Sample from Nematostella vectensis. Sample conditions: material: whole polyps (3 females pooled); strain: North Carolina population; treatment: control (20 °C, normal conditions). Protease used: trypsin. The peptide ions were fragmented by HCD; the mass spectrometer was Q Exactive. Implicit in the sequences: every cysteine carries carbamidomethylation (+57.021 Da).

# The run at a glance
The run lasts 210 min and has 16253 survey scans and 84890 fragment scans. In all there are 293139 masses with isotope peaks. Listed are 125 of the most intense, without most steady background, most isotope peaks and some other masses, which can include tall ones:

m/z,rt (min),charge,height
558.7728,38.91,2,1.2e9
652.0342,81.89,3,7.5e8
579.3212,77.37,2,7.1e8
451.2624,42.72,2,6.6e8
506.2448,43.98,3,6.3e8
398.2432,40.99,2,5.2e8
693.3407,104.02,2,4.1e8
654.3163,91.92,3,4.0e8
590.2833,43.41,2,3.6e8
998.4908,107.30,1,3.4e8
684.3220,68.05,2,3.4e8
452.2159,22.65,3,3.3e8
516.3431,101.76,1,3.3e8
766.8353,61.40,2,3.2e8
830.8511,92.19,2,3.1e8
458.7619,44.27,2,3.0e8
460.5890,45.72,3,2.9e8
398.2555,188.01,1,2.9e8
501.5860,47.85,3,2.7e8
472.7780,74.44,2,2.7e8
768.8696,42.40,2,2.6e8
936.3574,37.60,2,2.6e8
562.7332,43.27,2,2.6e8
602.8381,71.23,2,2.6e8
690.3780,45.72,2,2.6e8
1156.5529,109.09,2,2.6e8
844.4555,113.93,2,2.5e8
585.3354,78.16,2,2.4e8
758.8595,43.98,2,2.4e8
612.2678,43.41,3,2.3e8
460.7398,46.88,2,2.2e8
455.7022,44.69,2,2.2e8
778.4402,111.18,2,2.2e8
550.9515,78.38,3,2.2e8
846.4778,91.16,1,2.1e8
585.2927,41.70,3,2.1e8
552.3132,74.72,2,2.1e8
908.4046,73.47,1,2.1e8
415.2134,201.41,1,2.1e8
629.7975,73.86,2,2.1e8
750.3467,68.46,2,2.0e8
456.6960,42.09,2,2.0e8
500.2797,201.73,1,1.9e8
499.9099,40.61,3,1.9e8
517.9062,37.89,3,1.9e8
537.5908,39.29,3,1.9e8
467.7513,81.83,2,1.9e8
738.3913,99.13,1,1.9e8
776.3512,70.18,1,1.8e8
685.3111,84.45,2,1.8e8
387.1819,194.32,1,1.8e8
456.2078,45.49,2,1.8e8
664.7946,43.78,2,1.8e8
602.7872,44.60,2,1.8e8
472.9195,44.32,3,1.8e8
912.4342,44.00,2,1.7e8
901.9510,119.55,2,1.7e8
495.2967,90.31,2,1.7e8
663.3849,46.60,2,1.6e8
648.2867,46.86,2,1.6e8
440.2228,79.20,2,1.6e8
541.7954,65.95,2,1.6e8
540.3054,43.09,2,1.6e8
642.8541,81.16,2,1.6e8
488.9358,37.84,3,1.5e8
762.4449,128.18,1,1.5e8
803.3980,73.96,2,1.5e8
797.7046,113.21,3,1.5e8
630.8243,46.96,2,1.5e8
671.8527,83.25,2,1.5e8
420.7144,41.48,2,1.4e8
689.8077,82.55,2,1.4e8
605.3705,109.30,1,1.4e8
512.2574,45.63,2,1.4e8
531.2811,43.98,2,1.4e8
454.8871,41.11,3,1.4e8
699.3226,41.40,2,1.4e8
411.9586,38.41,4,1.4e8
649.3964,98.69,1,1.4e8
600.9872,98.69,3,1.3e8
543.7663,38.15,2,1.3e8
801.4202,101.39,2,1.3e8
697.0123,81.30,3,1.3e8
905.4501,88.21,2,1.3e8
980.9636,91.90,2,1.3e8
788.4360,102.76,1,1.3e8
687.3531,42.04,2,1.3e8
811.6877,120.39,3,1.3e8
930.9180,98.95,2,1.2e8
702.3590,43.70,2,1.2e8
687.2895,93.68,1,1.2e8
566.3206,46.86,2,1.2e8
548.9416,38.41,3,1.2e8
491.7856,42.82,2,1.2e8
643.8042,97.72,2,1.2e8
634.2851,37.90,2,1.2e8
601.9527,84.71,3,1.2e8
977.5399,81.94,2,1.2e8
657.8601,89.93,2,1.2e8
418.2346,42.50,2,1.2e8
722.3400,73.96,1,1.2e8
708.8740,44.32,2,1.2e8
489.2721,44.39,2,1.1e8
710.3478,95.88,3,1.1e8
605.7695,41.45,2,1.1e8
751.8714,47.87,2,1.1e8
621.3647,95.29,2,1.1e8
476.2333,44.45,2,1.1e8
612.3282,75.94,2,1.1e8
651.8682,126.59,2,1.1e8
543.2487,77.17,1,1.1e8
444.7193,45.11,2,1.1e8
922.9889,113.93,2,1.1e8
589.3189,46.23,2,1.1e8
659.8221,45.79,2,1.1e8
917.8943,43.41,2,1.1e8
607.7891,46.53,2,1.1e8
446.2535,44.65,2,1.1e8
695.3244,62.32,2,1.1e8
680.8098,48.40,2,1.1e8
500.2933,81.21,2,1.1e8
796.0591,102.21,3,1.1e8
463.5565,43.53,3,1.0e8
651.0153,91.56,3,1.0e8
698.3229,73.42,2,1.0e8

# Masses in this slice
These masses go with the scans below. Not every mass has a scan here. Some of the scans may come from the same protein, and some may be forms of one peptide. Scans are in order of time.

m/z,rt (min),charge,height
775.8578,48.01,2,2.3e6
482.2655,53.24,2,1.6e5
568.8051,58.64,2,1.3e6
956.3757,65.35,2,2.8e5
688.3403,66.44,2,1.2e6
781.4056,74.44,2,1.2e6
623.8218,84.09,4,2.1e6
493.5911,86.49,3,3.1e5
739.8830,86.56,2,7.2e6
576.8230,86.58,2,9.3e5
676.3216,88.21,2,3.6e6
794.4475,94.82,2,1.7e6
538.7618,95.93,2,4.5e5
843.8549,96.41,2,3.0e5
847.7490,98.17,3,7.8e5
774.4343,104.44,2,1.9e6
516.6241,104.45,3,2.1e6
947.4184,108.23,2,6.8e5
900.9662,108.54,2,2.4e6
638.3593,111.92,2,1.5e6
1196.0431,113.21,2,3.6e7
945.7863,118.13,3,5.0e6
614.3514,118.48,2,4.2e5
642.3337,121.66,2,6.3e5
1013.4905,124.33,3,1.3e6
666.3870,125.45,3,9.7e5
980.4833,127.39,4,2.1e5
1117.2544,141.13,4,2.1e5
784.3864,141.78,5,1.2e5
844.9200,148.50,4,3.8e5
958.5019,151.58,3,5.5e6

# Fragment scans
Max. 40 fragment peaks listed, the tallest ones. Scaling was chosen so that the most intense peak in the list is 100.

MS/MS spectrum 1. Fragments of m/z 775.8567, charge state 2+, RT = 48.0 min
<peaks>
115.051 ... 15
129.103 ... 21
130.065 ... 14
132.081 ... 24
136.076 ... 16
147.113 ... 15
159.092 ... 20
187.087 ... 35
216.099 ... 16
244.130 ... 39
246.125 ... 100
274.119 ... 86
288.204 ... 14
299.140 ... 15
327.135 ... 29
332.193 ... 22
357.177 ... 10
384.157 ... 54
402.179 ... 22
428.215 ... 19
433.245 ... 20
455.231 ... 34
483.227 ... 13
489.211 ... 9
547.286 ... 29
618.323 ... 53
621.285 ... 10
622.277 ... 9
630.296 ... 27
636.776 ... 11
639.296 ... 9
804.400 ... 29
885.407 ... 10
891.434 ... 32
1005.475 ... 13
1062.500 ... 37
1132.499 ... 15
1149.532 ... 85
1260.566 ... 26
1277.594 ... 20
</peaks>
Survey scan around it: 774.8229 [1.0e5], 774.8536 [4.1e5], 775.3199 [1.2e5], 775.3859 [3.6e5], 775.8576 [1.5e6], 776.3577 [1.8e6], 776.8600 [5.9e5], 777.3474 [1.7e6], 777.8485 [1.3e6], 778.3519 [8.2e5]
Peak identities:
246.13 a2
274.12 b2
1149.53 y11
618.32 y6
1062.50 y10
891.43 y8
804.40 y7
547.29 y5
630.30 y12-H2O 2+
1260.57 y12-NH3
332.19 y3
402.18 b3
129.10 y1-H2O
433.25 y4
1277.59 y12
159.09 imm(W)
216.10 internal QS
1132.50 y11-NH3
147.11 y1
1005.48 y9
639.30 y12 2+
489.21 b4
Candidate: SWQSGNSWANTGQK
Match probability: 99%
Competing matches: none found
From: 3CxxC-type domain-containing protein (NEMVEDRAFT_v1g80734, A7RGQ8)

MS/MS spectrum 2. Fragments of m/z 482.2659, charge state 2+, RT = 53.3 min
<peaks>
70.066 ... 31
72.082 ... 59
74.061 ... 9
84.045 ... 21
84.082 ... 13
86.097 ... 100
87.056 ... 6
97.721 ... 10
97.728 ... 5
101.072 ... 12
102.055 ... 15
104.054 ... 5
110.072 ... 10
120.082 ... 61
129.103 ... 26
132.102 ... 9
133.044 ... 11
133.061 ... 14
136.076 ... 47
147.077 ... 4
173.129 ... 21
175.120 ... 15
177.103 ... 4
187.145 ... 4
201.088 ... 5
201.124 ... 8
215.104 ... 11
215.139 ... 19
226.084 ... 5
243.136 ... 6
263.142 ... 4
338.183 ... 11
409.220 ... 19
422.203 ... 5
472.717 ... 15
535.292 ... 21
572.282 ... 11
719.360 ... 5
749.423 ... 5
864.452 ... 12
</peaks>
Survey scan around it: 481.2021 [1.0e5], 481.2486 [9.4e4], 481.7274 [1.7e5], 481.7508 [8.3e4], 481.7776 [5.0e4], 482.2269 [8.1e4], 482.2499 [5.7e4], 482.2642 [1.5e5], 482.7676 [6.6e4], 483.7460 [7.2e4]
Peak identities:
86.10 imm(L/I)
72.08 imm(V)
129.10 y1-H2O
535.29 y5
84.08 imm(K-NH3)
864.45 y8
215.10 b2
74.06 imm(T)
422.20 y4
104.05 imm(M)
749.42 y7
Candidate: VDTIIMGSK
Match probability: 98%
Competing matches: none found
From: Bacterial bifunctional deaminase-reductase C-terminal domain-containing protein (NEMVEDRAFT_v1g202366, A7RUJ1)

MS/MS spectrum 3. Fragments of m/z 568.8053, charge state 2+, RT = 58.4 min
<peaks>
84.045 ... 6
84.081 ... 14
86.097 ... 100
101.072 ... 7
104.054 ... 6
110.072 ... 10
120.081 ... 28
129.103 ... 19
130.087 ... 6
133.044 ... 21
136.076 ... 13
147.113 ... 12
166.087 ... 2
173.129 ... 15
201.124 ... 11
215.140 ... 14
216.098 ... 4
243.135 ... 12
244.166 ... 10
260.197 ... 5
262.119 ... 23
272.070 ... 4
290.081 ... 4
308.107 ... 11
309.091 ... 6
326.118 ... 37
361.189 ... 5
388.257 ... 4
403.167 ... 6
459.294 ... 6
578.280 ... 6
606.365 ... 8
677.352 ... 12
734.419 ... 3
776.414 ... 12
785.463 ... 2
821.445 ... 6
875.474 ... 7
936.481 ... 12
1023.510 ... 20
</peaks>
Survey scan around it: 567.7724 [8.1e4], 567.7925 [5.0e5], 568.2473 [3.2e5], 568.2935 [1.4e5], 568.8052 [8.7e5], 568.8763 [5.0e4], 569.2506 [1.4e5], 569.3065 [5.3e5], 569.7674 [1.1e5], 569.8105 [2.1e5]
Peak identities:
86.10 imm(L/I)
120.08 imm(F)
1023.51 y9
129.10 y1-H2O
173.13 a2
84.08 imm(K-NH3)
147.11 y1
936.48 y8
201.12 b2
606.37 y5
101.07 imm(Q)
84.05 imm(Q-NH3)
130.09 y1-NH3
459.29 y4
260.20 y2
216.10 internal SQ
388.26 y3
734.42 y6
Candidate: ISDSQFAQIK
Match probability: 99%
Competing matches: none found
From: Coatomer subunit delta (NEMVEDRAFT_v1g222121, A7T498)

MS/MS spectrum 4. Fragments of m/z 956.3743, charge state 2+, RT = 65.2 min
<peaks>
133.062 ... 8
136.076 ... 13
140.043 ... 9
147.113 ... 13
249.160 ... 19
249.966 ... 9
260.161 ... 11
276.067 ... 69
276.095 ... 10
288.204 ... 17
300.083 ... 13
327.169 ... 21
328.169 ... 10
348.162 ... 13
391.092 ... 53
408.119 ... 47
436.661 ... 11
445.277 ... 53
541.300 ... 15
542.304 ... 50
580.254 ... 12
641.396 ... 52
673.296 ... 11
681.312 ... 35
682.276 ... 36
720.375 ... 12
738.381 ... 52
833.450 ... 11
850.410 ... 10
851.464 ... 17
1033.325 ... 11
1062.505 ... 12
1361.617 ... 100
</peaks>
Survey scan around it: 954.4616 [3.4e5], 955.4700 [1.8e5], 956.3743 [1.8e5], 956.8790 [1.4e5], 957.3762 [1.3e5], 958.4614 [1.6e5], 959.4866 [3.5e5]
Peak identities: no assignments
Candidate: unknown

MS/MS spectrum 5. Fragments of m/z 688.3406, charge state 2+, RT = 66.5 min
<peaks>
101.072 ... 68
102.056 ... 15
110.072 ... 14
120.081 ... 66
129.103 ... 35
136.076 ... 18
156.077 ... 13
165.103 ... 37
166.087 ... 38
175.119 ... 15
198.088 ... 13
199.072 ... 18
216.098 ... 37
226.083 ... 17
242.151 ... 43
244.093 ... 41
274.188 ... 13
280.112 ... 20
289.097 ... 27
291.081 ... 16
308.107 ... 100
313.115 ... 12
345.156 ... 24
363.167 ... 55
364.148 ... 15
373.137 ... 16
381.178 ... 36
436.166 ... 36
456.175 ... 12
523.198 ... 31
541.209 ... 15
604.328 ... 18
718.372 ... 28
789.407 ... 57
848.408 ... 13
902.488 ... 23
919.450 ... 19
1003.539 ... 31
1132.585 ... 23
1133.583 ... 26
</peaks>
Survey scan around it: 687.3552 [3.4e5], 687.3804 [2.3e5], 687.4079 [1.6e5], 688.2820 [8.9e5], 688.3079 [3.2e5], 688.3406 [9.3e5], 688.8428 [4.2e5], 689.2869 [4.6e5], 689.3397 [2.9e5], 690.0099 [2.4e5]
Peak identities:
101.07 imm(Q)
789.41 y7
244.09 b2
216.10 a2
1003.54 y9
718.37 y6
1133.58 y10 M+1
1132.59 y10
902.49 y8
604.33 y5
226.08 b2-H2O
373.14 b3
102.06 imm(E)
175.12 y1
456.18 b4-H2O
Candidate: NEETLANGMIQR
Match probability: 99%
Competing matches: none found
From: Bacterial bifunctional deaminase-reductase C-terminal domain-containing protein (NEMVEDRAFT_v1g202366, A7RUJ1)

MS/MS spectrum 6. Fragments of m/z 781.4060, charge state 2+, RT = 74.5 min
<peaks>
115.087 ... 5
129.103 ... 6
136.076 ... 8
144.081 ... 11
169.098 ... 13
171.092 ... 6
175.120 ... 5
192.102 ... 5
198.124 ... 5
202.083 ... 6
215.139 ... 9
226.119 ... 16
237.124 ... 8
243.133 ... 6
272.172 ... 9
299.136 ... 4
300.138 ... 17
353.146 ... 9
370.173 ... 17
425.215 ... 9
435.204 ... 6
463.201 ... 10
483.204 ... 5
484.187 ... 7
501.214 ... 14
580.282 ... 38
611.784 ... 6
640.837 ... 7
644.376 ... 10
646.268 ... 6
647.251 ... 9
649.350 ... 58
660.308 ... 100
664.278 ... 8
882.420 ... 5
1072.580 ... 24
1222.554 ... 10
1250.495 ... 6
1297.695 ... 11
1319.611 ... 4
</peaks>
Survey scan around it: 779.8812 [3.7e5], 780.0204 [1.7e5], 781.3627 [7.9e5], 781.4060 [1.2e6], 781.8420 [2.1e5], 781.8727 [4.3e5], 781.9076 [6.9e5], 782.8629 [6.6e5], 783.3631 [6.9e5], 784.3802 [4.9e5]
Peak identities:
649.35 y13 2+
1072.58 y11
1297.70 y13
644.38 y6
272.17 y2
136.08 imm(Y)
237.12 a2
640.84 y13-NH3 2+
175.12 y1
Candidate: YTPQGGNSITASLPR
Match probability: 90%
Competing matches: none found
From: von Willebrand factor A domain-containing protein 5A (NEMVEDRAFT_v1g92763, A7RTF3)

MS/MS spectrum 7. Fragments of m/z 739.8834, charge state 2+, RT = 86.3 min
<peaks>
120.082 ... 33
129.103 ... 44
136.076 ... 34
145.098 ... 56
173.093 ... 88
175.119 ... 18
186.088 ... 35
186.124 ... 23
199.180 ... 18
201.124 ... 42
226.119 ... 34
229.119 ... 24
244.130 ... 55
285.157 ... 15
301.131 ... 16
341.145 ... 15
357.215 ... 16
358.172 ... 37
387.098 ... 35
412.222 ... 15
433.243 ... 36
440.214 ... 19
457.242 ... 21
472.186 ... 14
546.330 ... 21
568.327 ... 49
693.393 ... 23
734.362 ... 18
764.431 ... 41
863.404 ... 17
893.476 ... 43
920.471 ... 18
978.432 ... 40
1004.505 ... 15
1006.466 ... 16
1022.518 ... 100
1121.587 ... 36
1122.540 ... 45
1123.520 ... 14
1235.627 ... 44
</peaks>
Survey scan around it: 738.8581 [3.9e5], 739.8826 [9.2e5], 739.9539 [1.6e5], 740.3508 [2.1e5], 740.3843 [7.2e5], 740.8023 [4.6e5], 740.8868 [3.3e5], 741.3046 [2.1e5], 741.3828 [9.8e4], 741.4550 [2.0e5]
Peak identities:
1022.52 y9
173.09 b2
145.10 a2
244.13 b3
1235.63 y11
129.10 y1-H2O
893.48 y8
201.12 y2-NH3
764.43 y7
358.17 b4
433.24 y4
1121.59 y10
186.09 internal AN
226.12 b3-H2O
120.08 imm(F)
229.12 internal VE
693.39 y6
546.33 y5
457.24 b5
440.21 b5-NH3
341.15 b4-NH3
1004.51 y9-H2O
285.16 internal ANV
Candidate: TAANVEEAFINTAK
Match probability: 99%
Competing matches: none found
From: Ras-related protein Rab-2 (NEMVEDRAFT_v1g189983, A7SHU3)

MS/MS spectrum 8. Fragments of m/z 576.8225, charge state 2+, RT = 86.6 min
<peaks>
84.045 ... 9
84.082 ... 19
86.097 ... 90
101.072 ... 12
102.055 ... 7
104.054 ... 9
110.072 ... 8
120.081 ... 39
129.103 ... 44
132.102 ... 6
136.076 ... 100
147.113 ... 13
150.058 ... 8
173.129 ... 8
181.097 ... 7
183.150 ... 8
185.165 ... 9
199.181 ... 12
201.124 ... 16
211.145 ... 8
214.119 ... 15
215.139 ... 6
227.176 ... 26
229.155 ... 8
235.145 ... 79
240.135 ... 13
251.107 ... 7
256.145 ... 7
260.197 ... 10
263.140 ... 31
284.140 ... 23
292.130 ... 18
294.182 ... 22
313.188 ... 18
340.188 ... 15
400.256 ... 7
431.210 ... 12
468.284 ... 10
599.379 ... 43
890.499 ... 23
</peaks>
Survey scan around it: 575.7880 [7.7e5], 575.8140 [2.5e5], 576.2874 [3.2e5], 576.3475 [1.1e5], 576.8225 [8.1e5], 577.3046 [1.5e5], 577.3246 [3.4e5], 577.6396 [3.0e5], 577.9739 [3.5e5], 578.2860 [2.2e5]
Peak identities:
136.08 imm(Y)
86.10 imm(L/I)
235.15 a2
599.38 y5
263.14 b2
890.50 y7
84.08 imm(K-NH3)
292.13 internal YQ
340.19 internal PLE
101.07 imm(Q)
468.28 internal PLEK
260.20 y2
84.05 imm(E-H2O)
183.15 internal PL-CO
211.15 internal PL
102.06 imm(E)
132.10 y1
Candidate: YVYQPLEKL
Match probability: 95%
Competing matches: none found
From: Coatomer subunit delta (NEMVEDRAFT_v1g222121, A7T498)

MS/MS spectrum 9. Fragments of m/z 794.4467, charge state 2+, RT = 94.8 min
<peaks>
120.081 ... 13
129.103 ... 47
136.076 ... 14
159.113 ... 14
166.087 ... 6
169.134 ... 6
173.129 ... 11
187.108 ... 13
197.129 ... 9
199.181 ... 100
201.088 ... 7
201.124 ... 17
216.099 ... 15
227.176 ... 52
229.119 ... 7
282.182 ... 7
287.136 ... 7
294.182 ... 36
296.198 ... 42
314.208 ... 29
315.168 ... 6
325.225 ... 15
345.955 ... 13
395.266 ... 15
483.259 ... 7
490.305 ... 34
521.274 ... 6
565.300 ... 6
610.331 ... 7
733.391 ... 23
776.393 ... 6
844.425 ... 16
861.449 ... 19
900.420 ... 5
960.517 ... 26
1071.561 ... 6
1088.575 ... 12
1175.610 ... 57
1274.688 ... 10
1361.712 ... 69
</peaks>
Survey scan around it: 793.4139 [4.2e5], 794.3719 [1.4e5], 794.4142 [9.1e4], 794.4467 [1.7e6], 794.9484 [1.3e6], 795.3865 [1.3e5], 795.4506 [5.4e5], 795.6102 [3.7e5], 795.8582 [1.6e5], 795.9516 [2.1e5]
Peak identities:
199.18 a2
1361.71 y13
1175.61 y11
227.18 b2
296.20 b3-H2O
294.18 y2
490.31 y4
314.21 b3
960.52 y9
733.39 y7
861.45 y8
201.12 internal IS
844.43 y8-NH3
325.23 internal PVK
395.27 b4-H2O
216.10 internal SQ
159.11 internal SV-CO
120.08 imm(F)
187.11 internal SV
1088.58 y10
173.13 internal IS-CO
1274.69 y12
197.13 internal PV
166.09 y1
315.17 internal VSQ
169.13 internal PV-CO
1071.56 y10-NH3
Candidate: IISVSQVQGGEPVKF
Match probability: 99%
Competing matches: none found
From: Coatomer subunit delta (NEMVEDRAFT_v1g222121, A7T498)

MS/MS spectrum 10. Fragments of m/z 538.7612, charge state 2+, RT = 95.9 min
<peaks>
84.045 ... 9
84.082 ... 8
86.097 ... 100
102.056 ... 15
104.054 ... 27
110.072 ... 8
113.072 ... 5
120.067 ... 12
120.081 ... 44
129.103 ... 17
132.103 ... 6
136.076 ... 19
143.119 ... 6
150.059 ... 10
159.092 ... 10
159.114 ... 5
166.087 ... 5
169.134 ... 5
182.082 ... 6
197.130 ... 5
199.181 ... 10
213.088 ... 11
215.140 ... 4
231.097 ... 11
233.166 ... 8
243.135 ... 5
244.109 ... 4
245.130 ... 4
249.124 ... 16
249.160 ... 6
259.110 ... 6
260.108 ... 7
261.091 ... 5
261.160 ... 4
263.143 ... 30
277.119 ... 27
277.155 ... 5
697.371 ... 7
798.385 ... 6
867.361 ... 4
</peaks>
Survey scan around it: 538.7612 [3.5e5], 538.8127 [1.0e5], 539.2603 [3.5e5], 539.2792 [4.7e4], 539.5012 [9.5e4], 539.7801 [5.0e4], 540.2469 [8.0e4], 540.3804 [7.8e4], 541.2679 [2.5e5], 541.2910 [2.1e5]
Peak identities: no assignments
Candidate: none found

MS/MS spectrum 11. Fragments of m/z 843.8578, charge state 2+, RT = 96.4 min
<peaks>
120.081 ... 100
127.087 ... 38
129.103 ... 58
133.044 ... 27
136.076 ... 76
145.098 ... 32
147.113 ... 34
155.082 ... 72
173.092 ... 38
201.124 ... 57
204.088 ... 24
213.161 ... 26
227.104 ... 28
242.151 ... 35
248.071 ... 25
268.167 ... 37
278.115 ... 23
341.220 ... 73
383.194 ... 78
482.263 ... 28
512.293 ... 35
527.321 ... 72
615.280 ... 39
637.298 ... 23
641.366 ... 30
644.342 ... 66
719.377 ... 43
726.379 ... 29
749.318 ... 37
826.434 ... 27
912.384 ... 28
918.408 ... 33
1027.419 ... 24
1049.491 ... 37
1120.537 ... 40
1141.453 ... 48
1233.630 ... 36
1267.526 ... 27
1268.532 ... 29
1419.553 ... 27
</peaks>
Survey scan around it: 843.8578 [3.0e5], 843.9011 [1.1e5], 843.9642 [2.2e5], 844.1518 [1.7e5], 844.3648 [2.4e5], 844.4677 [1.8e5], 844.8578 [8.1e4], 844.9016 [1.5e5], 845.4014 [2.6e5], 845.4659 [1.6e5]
Peak identities:
120.08 imm(F)
136.08 imm(Y)
155.08 b2-H2O
129.10 y1-H2O
173.09 b2
147.11 y1
918.41 y7
145.10 a2
1268.53 y10 M+1
1267.53 y10
133.04 imm(C(cam))
Candidate: TASCSDFSYENFMK
Match probability: 90%
Competing matches: none found
From: Thymus-specific serine protease (NEMVEDRAFT_v1g175585, A7SYK4)

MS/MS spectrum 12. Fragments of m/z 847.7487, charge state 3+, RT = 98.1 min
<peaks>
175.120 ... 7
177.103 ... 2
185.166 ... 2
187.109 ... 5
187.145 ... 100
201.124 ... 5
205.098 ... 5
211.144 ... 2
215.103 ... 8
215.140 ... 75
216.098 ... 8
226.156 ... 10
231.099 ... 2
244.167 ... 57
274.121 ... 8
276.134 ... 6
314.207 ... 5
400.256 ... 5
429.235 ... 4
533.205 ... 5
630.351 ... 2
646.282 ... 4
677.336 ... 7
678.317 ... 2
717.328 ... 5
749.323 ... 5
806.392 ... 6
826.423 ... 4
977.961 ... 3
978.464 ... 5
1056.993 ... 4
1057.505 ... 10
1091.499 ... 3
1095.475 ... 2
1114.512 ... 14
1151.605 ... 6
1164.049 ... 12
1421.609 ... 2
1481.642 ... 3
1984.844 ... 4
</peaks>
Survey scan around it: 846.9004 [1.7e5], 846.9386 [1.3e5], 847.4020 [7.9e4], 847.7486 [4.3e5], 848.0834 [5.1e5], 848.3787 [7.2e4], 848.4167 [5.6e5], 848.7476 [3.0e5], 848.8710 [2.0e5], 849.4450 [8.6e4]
Peak identities:
187.15 a2
215.14 b2
244.17 y2
1114.51 y21 2+
1164.05 y22 2+
226.16 y2-H2O
215.10 internal VD
806.39 y15 2+
400.26 y4
978.46 y18 2+ M+1
201.12 internal VT
187.11 internal VD-CO
314.21 b3
1056.99 y20 2+
429.24 b4
1091.50 b21-NH3 2+
977.96 y18 2+
630.35 y6
231.10 internal TE
Candidate: TLVDSADDLTEACHLNGVTEGVPK
Match probability: 90%
Competing matches: none found
From: Uncharacterized protein (NEMVEDRAFT_v1g223229, A7T734)

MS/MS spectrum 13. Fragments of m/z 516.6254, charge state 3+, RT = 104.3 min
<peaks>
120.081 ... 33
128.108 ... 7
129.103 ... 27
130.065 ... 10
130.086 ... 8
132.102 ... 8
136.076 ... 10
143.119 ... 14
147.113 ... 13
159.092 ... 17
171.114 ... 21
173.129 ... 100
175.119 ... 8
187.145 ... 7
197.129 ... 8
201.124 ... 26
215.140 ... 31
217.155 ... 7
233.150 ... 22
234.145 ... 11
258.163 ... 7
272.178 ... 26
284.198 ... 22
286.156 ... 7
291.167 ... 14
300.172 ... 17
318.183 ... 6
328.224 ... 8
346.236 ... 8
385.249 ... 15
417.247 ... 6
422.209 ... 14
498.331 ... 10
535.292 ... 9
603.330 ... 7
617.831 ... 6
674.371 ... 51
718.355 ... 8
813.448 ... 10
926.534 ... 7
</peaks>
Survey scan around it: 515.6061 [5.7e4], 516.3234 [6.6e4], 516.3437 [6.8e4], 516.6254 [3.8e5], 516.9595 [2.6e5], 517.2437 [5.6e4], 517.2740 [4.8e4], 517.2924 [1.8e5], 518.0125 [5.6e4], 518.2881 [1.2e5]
Peak identities:
173.13 a2
674.37 y12 2+
129.10 y1-H2O
201.12 b2
422.21 y4
291.17 y3
147.11 y1
234.15 y2
535.29 y5
130.09 y1-NH3
328.22 internal TII
617.83 y11 2+
Candidate: TVLDRVDTIIMGSK
Match probability: 99%
Competing matches: none found
From: Bacterial bifunctional deaminase-reductase C-terminal domain-containing protein (NEMVEDRAFT_v1g202366, A7RUJ1)

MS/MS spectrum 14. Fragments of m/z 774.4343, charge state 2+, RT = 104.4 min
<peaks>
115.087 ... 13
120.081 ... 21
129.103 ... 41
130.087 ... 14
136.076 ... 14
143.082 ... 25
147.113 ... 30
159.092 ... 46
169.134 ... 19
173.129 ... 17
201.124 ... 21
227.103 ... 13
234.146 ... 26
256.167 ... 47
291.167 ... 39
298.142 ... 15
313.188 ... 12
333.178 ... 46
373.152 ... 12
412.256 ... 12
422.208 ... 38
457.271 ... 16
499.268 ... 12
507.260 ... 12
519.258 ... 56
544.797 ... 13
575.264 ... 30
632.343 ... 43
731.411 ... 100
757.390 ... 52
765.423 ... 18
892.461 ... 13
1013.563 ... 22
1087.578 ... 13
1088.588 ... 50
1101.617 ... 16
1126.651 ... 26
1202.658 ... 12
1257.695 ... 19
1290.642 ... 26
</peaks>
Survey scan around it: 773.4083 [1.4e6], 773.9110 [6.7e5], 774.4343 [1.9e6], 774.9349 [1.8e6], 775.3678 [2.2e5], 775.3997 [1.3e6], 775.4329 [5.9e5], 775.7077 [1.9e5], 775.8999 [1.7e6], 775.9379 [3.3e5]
Same neutral mass as scan 13, in a different charge state and at about the same time. Shared peaks include scan 13's b2, y1, y2, y3 and y4.
Peak identities:
731.41 y7-H2O
129.10 y1-H2O
291.17 y3
422.21 y4
147.11 y1
1126.65 b10
234.15 y2
1013.56 b9
201.12 b2
1257.70 b11
765.42 prec-H2O 2+
173.13 a2
1101.62 y10-H2O
130.09 y1-NH3
Candidate: TVLDRVDTIIMGSK
Match probability: 90%
Competing matches: none found
From: Bacterial bifunctional deaminase-reductase C-terminal domain-containing protein (NEMVEDRAFT_v1g202366, A7RUJ1)

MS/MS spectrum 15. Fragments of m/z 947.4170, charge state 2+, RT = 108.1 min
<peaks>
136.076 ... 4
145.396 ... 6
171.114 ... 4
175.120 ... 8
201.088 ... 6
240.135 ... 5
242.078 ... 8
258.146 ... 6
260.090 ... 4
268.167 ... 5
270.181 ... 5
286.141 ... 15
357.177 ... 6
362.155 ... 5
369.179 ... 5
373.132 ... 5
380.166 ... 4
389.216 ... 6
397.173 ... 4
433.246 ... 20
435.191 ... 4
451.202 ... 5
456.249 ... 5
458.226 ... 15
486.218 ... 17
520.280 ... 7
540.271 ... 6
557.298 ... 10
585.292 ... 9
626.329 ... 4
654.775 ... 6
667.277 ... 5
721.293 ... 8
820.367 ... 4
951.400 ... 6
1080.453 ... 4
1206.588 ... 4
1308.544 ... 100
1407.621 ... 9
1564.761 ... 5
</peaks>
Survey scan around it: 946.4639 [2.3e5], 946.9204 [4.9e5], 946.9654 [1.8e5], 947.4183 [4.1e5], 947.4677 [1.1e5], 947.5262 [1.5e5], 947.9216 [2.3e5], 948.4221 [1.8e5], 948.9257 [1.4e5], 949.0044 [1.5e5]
Peak identities:
1308.54 y11
486.22 b5
286.14 internal DGL
458.23 a5
557.30 a6
1407.62 y12
585.29 b6
175.12 y1
721.29 y6
201.09 b2
951.40 y8
389.22 y3
654.78 y11 2+
270.18 internal GLV
373.13 b4
171.11 internal GL
820.37 y7
1080.45 y9
Candidate: AEDGLVPMEMVGCDVDR picked at isotope +1
Match probability: 99%
Competing matches: none found
From: Uncharacterized protein (NEMVEDRAFT_v1g223229, A7T734)

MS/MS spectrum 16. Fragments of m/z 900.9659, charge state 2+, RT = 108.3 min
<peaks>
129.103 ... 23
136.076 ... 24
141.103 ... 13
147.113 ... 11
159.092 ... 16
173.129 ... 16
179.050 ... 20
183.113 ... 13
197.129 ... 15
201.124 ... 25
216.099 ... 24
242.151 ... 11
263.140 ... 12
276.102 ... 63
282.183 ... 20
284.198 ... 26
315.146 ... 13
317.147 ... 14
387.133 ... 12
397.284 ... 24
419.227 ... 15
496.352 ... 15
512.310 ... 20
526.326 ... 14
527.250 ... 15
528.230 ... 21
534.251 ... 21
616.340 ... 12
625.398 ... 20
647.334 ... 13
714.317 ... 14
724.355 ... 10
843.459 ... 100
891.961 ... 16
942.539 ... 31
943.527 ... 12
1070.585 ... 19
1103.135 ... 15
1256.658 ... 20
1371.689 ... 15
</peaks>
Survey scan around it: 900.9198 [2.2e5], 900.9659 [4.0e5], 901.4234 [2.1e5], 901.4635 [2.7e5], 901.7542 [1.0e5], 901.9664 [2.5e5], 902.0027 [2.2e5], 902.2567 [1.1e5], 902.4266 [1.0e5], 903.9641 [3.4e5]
Peak identities:
843.46 y8
942.54 y9
216.10 b2
129.10 y1-H2O
534.25 y5
528.23 b5-NH3
1256.66 y11
1070.59 y10
891.96 prec-H2O 2+
159.09 imm(W)
527.25 b5-H2O
197.13 internal VP
419.23 y4
1371.69 y12
317.15 b3
714.32 b6-NH3
315.15 internal WQ
647.33 y6
147.11 y1
Candidate: QSTLDWQVPVIDASNK
Match probability: 99%
Competing matches: none found
From: Coatomer subunit delta (NEMVEDRAFT_v1g222121, A7T498)

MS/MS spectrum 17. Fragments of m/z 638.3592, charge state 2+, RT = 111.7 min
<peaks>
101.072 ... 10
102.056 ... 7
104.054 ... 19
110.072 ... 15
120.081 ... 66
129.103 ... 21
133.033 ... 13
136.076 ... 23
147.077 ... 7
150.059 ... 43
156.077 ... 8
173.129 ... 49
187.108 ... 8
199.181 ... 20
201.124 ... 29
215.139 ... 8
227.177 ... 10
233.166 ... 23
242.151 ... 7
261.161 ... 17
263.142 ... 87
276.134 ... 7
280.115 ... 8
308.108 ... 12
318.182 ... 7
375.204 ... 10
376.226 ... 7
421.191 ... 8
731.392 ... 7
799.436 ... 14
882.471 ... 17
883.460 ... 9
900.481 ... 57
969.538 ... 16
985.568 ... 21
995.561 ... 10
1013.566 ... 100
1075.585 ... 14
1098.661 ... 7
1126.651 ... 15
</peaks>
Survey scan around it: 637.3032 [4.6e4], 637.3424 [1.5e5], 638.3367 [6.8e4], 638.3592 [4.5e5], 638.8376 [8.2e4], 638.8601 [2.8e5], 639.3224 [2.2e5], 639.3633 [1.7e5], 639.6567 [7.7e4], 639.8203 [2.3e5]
Compared with scan 14, this peptide measures about 272.15 Da lighter. The peaks in common include scan 14's b2, b9 and b10. Moved by the same mass: scan 14's y4 to 150.06 (y1 here).
Peak identities:
1013.57 b9
263.14 y2
900.48 b8
173.13 a2
150.06 y1
201.12 b2
985.57 a9
199.18 internal II-CO
104.05 imm(M)
882.47 b8-H2O
1126.65 b10
1075.59 y9
799.44 b7
227.18 internal II
995.56 b9-H2O
883.46 b8-NH3
215.14 internal TI
1098.66 a10
376.23 y3
Candidate: TVLDRVDTIIM
Match probability: 99%
Competing matches: none found
From: Bacterial bifunctional deaminase-reductase C-terminal domain-containing protein (NEMVEDRAFT_v1g202366, A7RUJ1)

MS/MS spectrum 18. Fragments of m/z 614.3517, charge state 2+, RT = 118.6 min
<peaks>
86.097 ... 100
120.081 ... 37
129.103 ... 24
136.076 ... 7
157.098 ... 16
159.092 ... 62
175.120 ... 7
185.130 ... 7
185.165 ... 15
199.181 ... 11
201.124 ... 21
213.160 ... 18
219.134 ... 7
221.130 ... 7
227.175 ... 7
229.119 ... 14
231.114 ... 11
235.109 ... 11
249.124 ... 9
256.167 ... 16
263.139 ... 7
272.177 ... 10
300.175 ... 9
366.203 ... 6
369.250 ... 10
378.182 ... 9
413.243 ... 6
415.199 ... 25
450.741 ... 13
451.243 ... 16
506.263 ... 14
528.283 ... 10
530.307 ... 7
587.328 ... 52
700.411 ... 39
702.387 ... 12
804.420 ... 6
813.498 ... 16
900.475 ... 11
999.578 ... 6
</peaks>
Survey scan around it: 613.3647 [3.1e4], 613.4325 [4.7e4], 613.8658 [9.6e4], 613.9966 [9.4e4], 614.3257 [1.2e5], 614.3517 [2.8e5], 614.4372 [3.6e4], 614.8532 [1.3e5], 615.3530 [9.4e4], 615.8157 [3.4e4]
Peak identities:
86.10 imm(L/I)
159.09 imm(W)
587.33 y7
700.41 y8
415.20 b3
129.10 internal GV-CO
201.12 a2
813.50 y9
157.10 internal GV
229.12 b2
199.18 internal LL-CO
528.28 b4
175.12 y1
530.31 y6
227.18 internal LL
999.58 y10
Candidate: DIWLLGGAGVAR
Match probability: 99%
Competing matches: none found
From: Bacterial bifunctional deaminase-reductase C-terminal domain-containing protein (NEMVEDRAFT_v1g202366, A7RUJ1)

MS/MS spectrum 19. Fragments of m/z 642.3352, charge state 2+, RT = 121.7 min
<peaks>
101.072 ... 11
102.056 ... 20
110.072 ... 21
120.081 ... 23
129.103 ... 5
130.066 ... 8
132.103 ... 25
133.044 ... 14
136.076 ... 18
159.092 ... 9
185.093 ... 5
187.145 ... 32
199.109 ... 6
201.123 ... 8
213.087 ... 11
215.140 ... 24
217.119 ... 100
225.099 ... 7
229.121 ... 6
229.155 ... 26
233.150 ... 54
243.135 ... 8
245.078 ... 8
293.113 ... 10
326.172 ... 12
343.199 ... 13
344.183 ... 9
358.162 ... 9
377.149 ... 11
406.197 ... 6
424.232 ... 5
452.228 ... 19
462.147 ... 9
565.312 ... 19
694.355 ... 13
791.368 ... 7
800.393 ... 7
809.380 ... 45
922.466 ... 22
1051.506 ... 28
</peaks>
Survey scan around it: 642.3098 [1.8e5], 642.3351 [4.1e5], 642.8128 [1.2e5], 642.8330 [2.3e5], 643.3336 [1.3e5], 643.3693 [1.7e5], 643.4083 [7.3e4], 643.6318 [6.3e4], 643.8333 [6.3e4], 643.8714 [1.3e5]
Peak identities:
233.15 y2
809.38 b7
1051.51 b9
132.10 y1
215.14 y2-H2O
922.47 b8
110.07 imm(H)
102.06 imm(E)
452.23 b4
565.31 b5
694.36 b6
358.16 internal LED
344.18 y3-H2O
243.14 internal LE
245.08 internal ED
201.12 internal DL-CO
791.37 b7-H2O
225.10 b2
229.12 internal DL
424.23 a4
Candidate: HSNILEDLETL
Match probability: 99%
Competing matches: none found
From: Coatomer subunit delta (NEMVEDRAFT_v1g222121, A7T498)

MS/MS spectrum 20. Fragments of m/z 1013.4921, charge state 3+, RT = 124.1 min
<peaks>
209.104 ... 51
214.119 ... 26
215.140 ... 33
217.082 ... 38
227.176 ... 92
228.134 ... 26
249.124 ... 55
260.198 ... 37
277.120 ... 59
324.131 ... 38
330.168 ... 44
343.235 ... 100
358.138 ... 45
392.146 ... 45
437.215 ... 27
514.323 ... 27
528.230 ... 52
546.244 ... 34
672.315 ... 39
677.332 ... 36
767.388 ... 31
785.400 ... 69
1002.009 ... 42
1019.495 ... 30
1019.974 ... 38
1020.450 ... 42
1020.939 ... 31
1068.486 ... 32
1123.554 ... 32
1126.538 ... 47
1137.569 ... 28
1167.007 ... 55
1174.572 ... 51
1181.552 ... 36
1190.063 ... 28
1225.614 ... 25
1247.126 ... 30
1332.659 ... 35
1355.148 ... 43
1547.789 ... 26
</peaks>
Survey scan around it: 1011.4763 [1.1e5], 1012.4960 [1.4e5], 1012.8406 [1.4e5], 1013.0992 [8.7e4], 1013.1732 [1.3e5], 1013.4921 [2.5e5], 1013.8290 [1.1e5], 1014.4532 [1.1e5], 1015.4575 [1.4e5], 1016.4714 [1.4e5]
Peak identities:
343.24 y3
528.23 b5-H2O
330.17 b3
1181.55 y21-NH3 2+
546.24 b5
1190.06 y21 2+
1137.57 y10
Candidate: SLESEIQDVGQEVNKEDSDAINYMPVK picked at isotope +1
Match probability: 45%
Competing matches: SLESEIQDVGQEVN[Deamidated]KEDSDAINYMPVK, probability 10%
The extra dalton could be deamidation or an isotope peak.
From: Uncharacterized protein (NEMVEDRAFT_v1g223229, A7T734), if the peptide is right

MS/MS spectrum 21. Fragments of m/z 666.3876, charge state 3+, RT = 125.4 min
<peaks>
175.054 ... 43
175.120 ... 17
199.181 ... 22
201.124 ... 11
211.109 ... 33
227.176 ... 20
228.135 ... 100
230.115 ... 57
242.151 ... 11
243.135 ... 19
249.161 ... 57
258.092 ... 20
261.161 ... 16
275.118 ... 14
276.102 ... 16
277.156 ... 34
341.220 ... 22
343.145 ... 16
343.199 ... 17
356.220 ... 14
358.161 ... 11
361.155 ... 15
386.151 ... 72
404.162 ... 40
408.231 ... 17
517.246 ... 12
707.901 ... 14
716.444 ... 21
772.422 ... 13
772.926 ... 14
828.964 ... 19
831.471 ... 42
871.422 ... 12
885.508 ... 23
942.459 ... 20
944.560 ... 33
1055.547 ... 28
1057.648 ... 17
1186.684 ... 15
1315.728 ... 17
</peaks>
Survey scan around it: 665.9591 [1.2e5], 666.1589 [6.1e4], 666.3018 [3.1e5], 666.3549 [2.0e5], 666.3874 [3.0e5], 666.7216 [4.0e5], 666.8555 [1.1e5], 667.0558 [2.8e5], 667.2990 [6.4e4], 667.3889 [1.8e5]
Peak identities:
228.14 b2
831.47 y7
211.11 b2-NH3
944.56 y8
885.51 y15 2+
341.22 b3
716.44 y6
828.96 y14 2+
343.20 internal TQL
175.12 y1
1315.73 y11
1057.65 y9
1186.68 y10
772.93 y13 2+ M+1
356.22 internal LLE
707.90 y12 2+
772.42 y13 2+
358.16 internal EVE
Candidate: VQLLEVEELIDATQLKR
Match probability: 99%
Competing matches: none found
From: Uncharacterized protein (NEMVEDRAFT_v1g223229, A7T734)

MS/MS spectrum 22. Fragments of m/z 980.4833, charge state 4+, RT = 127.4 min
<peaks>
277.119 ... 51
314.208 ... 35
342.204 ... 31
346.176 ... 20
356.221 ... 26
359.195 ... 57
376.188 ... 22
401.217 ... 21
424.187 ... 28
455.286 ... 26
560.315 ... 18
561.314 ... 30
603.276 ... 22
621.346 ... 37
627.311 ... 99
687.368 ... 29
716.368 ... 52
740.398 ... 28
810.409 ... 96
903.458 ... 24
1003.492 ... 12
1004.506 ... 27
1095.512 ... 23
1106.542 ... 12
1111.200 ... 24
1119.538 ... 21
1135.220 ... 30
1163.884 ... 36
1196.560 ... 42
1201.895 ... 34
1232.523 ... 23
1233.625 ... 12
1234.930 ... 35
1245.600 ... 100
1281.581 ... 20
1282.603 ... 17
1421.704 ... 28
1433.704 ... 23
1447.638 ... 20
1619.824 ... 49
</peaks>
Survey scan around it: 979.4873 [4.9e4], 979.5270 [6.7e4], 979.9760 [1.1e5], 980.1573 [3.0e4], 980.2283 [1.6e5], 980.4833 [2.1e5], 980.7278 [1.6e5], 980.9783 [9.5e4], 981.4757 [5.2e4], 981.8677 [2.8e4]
Peak identities:
810.41 y13 2+
1619.82 y13
314.21 b3
1234.93 y33 3+
1201.90 y32 3+
1281.58 y10
1003.49 y17 2+
Candidate: TLVDSADDLTEACHLNGVTEGVPKIEEDVQFMVER picked at isotope +2
Match probability: 50%
Competing matches: TLVDSADDLTEACHLN[Deamidated]GVTEGVPKIEEDVQFMVER picked at isotope +1, probability 10%
The extra dalton could be deamidation or an isotope peak.
From: Uncharacterized protein (NEMVEDRAFT_v1g223229, A7T734), if the peptide is right

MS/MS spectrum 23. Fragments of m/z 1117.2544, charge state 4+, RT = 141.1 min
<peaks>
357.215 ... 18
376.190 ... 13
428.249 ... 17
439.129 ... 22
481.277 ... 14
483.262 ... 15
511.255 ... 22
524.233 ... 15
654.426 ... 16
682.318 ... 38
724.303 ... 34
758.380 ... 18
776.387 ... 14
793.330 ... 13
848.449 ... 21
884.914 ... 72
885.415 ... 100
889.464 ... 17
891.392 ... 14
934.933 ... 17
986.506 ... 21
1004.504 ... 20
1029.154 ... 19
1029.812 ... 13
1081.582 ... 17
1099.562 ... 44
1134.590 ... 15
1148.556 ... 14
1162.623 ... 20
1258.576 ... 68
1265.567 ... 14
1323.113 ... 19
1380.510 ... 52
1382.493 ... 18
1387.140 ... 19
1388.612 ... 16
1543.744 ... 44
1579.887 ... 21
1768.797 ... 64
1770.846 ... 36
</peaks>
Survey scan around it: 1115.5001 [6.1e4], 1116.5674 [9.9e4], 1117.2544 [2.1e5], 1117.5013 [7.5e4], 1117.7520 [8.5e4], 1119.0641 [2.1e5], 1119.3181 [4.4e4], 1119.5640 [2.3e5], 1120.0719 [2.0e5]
Peak identities:
1380.51 b12
724.30 b7
848.45 y8
1387.14 y24 2+
524.23 b5
793.33 b8-H2O
Candidate: HSPMAAESMCYDPTIEDSFDDILAEEEKLCMPSAEGFIK picked at isotope +2
Match probability: 60%
Competing matches: none found
From: von Willebrand factor A domain-containing protein 5A (NEMVEDRAFT_v1g92763, A7RTF3), if the peptide is right

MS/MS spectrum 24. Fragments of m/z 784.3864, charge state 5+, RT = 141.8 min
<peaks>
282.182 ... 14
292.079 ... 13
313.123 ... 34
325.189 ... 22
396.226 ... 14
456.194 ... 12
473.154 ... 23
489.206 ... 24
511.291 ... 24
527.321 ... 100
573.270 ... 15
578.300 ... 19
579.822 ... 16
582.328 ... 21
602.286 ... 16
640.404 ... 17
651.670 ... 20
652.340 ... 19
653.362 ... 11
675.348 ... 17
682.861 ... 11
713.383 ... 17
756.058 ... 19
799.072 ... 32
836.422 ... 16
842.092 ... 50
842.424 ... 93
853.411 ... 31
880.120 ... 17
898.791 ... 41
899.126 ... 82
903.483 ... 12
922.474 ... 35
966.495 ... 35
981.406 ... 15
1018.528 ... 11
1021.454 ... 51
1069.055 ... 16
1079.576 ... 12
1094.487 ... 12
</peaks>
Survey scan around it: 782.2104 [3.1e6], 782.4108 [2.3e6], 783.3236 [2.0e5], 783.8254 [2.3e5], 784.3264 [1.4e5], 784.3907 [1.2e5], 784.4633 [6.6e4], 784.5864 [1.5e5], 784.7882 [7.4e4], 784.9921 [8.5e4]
Peak identities:
842.42 y22 3+ M+1
899.13 y24 3+ M+1
1021.45 b9
842.09 y22 3+
898.79 y24 3+
922.47 y25 3+
799.07 y21 3+
651.67 y17 3+
756.06 y20 3+
578.30 y9 2+
675.35 y18 3+
1069.06 y19 2+
282.18 b3-H2O
903.48 y7
1018.53 y8
Candidate: VSLTDFENDMAGIEEELAGMRPVSAVHDTLKEQER picked at isotope +1
Match probability: 90%
Competing matches: none found
From: Uncharacterized protein (NEMVEDRAFT_v1g223229, A7T734)

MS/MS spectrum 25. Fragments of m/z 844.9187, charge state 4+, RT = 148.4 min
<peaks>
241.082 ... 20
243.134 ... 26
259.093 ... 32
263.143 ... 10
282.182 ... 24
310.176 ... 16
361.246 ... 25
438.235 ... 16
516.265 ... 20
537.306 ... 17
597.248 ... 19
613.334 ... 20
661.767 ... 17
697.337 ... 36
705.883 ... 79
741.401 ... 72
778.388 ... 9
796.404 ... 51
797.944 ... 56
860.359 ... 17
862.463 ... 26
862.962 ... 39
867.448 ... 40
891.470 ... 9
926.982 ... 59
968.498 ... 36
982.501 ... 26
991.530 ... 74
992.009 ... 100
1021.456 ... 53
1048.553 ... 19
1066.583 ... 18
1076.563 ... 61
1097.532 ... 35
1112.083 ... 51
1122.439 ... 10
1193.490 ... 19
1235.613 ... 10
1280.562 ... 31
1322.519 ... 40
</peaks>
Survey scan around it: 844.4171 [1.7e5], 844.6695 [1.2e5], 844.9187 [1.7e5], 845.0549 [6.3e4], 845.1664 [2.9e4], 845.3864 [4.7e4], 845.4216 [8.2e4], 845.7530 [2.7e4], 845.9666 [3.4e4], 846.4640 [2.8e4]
Peak identities:
705.88 y13 2+
741.40 y14 2+
1076.56 y20 2+
926.98 y17 2+
797.94 y15 2+
1021.46 b9
1112.08 y21 2+
862.96 y16 2+ M+1
259.09 internal EE
1280.56 b12
862.46 y16 2+
243.13 internal IE
982.50 y18-H2O 2+
361.25 y3
282.18 b3-H2O
241.08 internal EE-H2O
516.27 b5
613.33 y5
1066.58 y10
Candidate: VSLTDFENDMAGIEEELAGMRPVSAVHDTLK picked at isotope +2
Match probability: 90%
Competing matches: none found
From: Uncharacterized protein (NEMVEDRAFT_v1g223229, A7T734)

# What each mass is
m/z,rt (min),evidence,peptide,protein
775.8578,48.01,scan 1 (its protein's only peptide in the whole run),SWQSGNSWANTGQK,3CxxC-type domain-containing protein (A7RGQ8) (rests on one peptide)
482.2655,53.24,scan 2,VDTIIMGSK,Bacterial bifunctional deaminase-reductase C-terminal domain-containing protein (A7RUJ1)
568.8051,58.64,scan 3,ISDSQFAQIK,Coatomer subunit delta (A7T498)
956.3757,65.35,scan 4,unknown,-
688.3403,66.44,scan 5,NEETLANGMIQR,Bacterial bifunctional deaminase-reductase C-terminal domain-containing protein (A7RUJ1)
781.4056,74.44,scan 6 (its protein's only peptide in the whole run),YTPQGGNSITASLPR,von Willebrand factor A domain-containing protein 5A (A7RTF3) (rests on one peptide)
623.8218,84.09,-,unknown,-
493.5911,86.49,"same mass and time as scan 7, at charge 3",TAANVEEAFINTAK,Ras-related protein Rab-2 (A7SHU3)
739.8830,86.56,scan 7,TAANVEEAFINTAK,Ras-related protein Rab-2 (A7SHU3)
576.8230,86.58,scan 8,YVYQPLEKL,Coatomer subunit delta (A7T498)
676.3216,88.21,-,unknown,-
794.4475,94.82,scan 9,IISVSQVQGGEPVKF,Coatomer subunit delta (A7T498)
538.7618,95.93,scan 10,unknown,-
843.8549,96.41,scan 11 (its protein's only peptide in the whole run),TASCSDFSYENFMK,Thymus-specific serine protease (A7SYK4) (rests on one peptide)
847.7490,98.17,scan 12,TLVDSADDLTEACHLNGVTEGVPK,Uncharacterized protein (A7T734)
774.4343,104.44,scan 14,TVLDRVDTIIMGSK,Bacterial bifunctional deaminase-reductase C-terminal domain-containing protein (A7RUJ1)
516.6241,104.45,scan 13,TVLDRVDTIIMGSK,Bacterial bifunctional deaminase-reductase C-terminal domain-containing protein (A7RUJ1)
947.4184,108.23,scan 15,AEDGLVPMEMVGCDVDR picked at isotope +1,Uncharacterized protein (A7T734)
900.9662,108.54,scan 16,QSTLDWQVPVIDASNK,Coatomer subunit delta (A7T498)
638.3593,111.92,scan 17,TVLDRVDTIIM,Bacterial bifunctional deaminase-reductase C-terminal domain-containing protein (A7RUJ1)
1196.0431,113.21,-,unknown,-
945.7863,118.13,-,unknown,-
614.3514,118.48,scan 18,DIWLLGGAGVAR,Bacterial bifunctional deaminase-reductase C-terminal domain-containing protein (A7RUJ1)
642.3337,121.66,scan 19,HSNILEDLETL,Coatomer subunit delta (A7T498)
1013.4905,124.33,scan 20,SLESEIQDVGQEVNKEDSDAINYMPVK picked at isotope +1 (only a guess),"Uncharacterized protein (A7T734), if the peptide is right"
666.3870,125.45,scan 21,VQLLEVEELIDATQLKR,Uncharacterized protein (A7T734)
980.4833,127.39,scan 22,TLVDSADDLTEACHLNGVTEGVPKIEEDVQFMVER picked at isotope +2 (only a guess),"Uncharacterized protein (A7T734), if the peptide is right"
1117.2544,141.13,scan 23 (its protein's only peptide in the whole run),HSPMAAESMCYDPTIEDSFDDILAEEEKLCMPSAEGFIK picked at isotope +2 (uncertain),"von Willebrand factor A domain-containing protein 5A (A7RTF3), if the peptide is right (rests on one peptide)"
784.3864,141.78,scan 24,VSLTDFENDMAGIEEELAGMRPVSAVHDTLKEQER picked at isotope +1,Uncharacterized protein (A7T734)
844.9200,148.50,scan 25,VSLTDFENDMAGIEEELAGMRPVSAVHDTLK picked at isotope +2,Uncharacterized protein (A7T734)
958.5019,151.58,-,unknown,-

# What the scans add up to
- Scans 2, 5, 13, 14, 17 and 18: 5 peptides of Bacterial bifunctional deaminase-reductase C-terminal domain-containing protein (NEMVEDRAFT_v1g202366, A7RUJ1). These scans cover residues 43-56, 112-123 and 160-171 of its 178 residues.
- Scans 3, 8, 9, 16 and 19: 5 peptides of Coatomer subunit delta (NEMVEDRAFT_v1g222121, A7T498). These scans cover residues 61-69, 78-88, 212-221, 305-320 and 353-367 of its 381 residues.
- Scans 12, 15, 21, 24 and 25: 5 peptides of Uncharacterized protein (NEMVEDRAFT_v1g223229, A7T734). These scans cover residues 129-152, 758-774, 838-872 and 1015-1031 of its 1046 residues. Scans 20 and 22 may belong here too.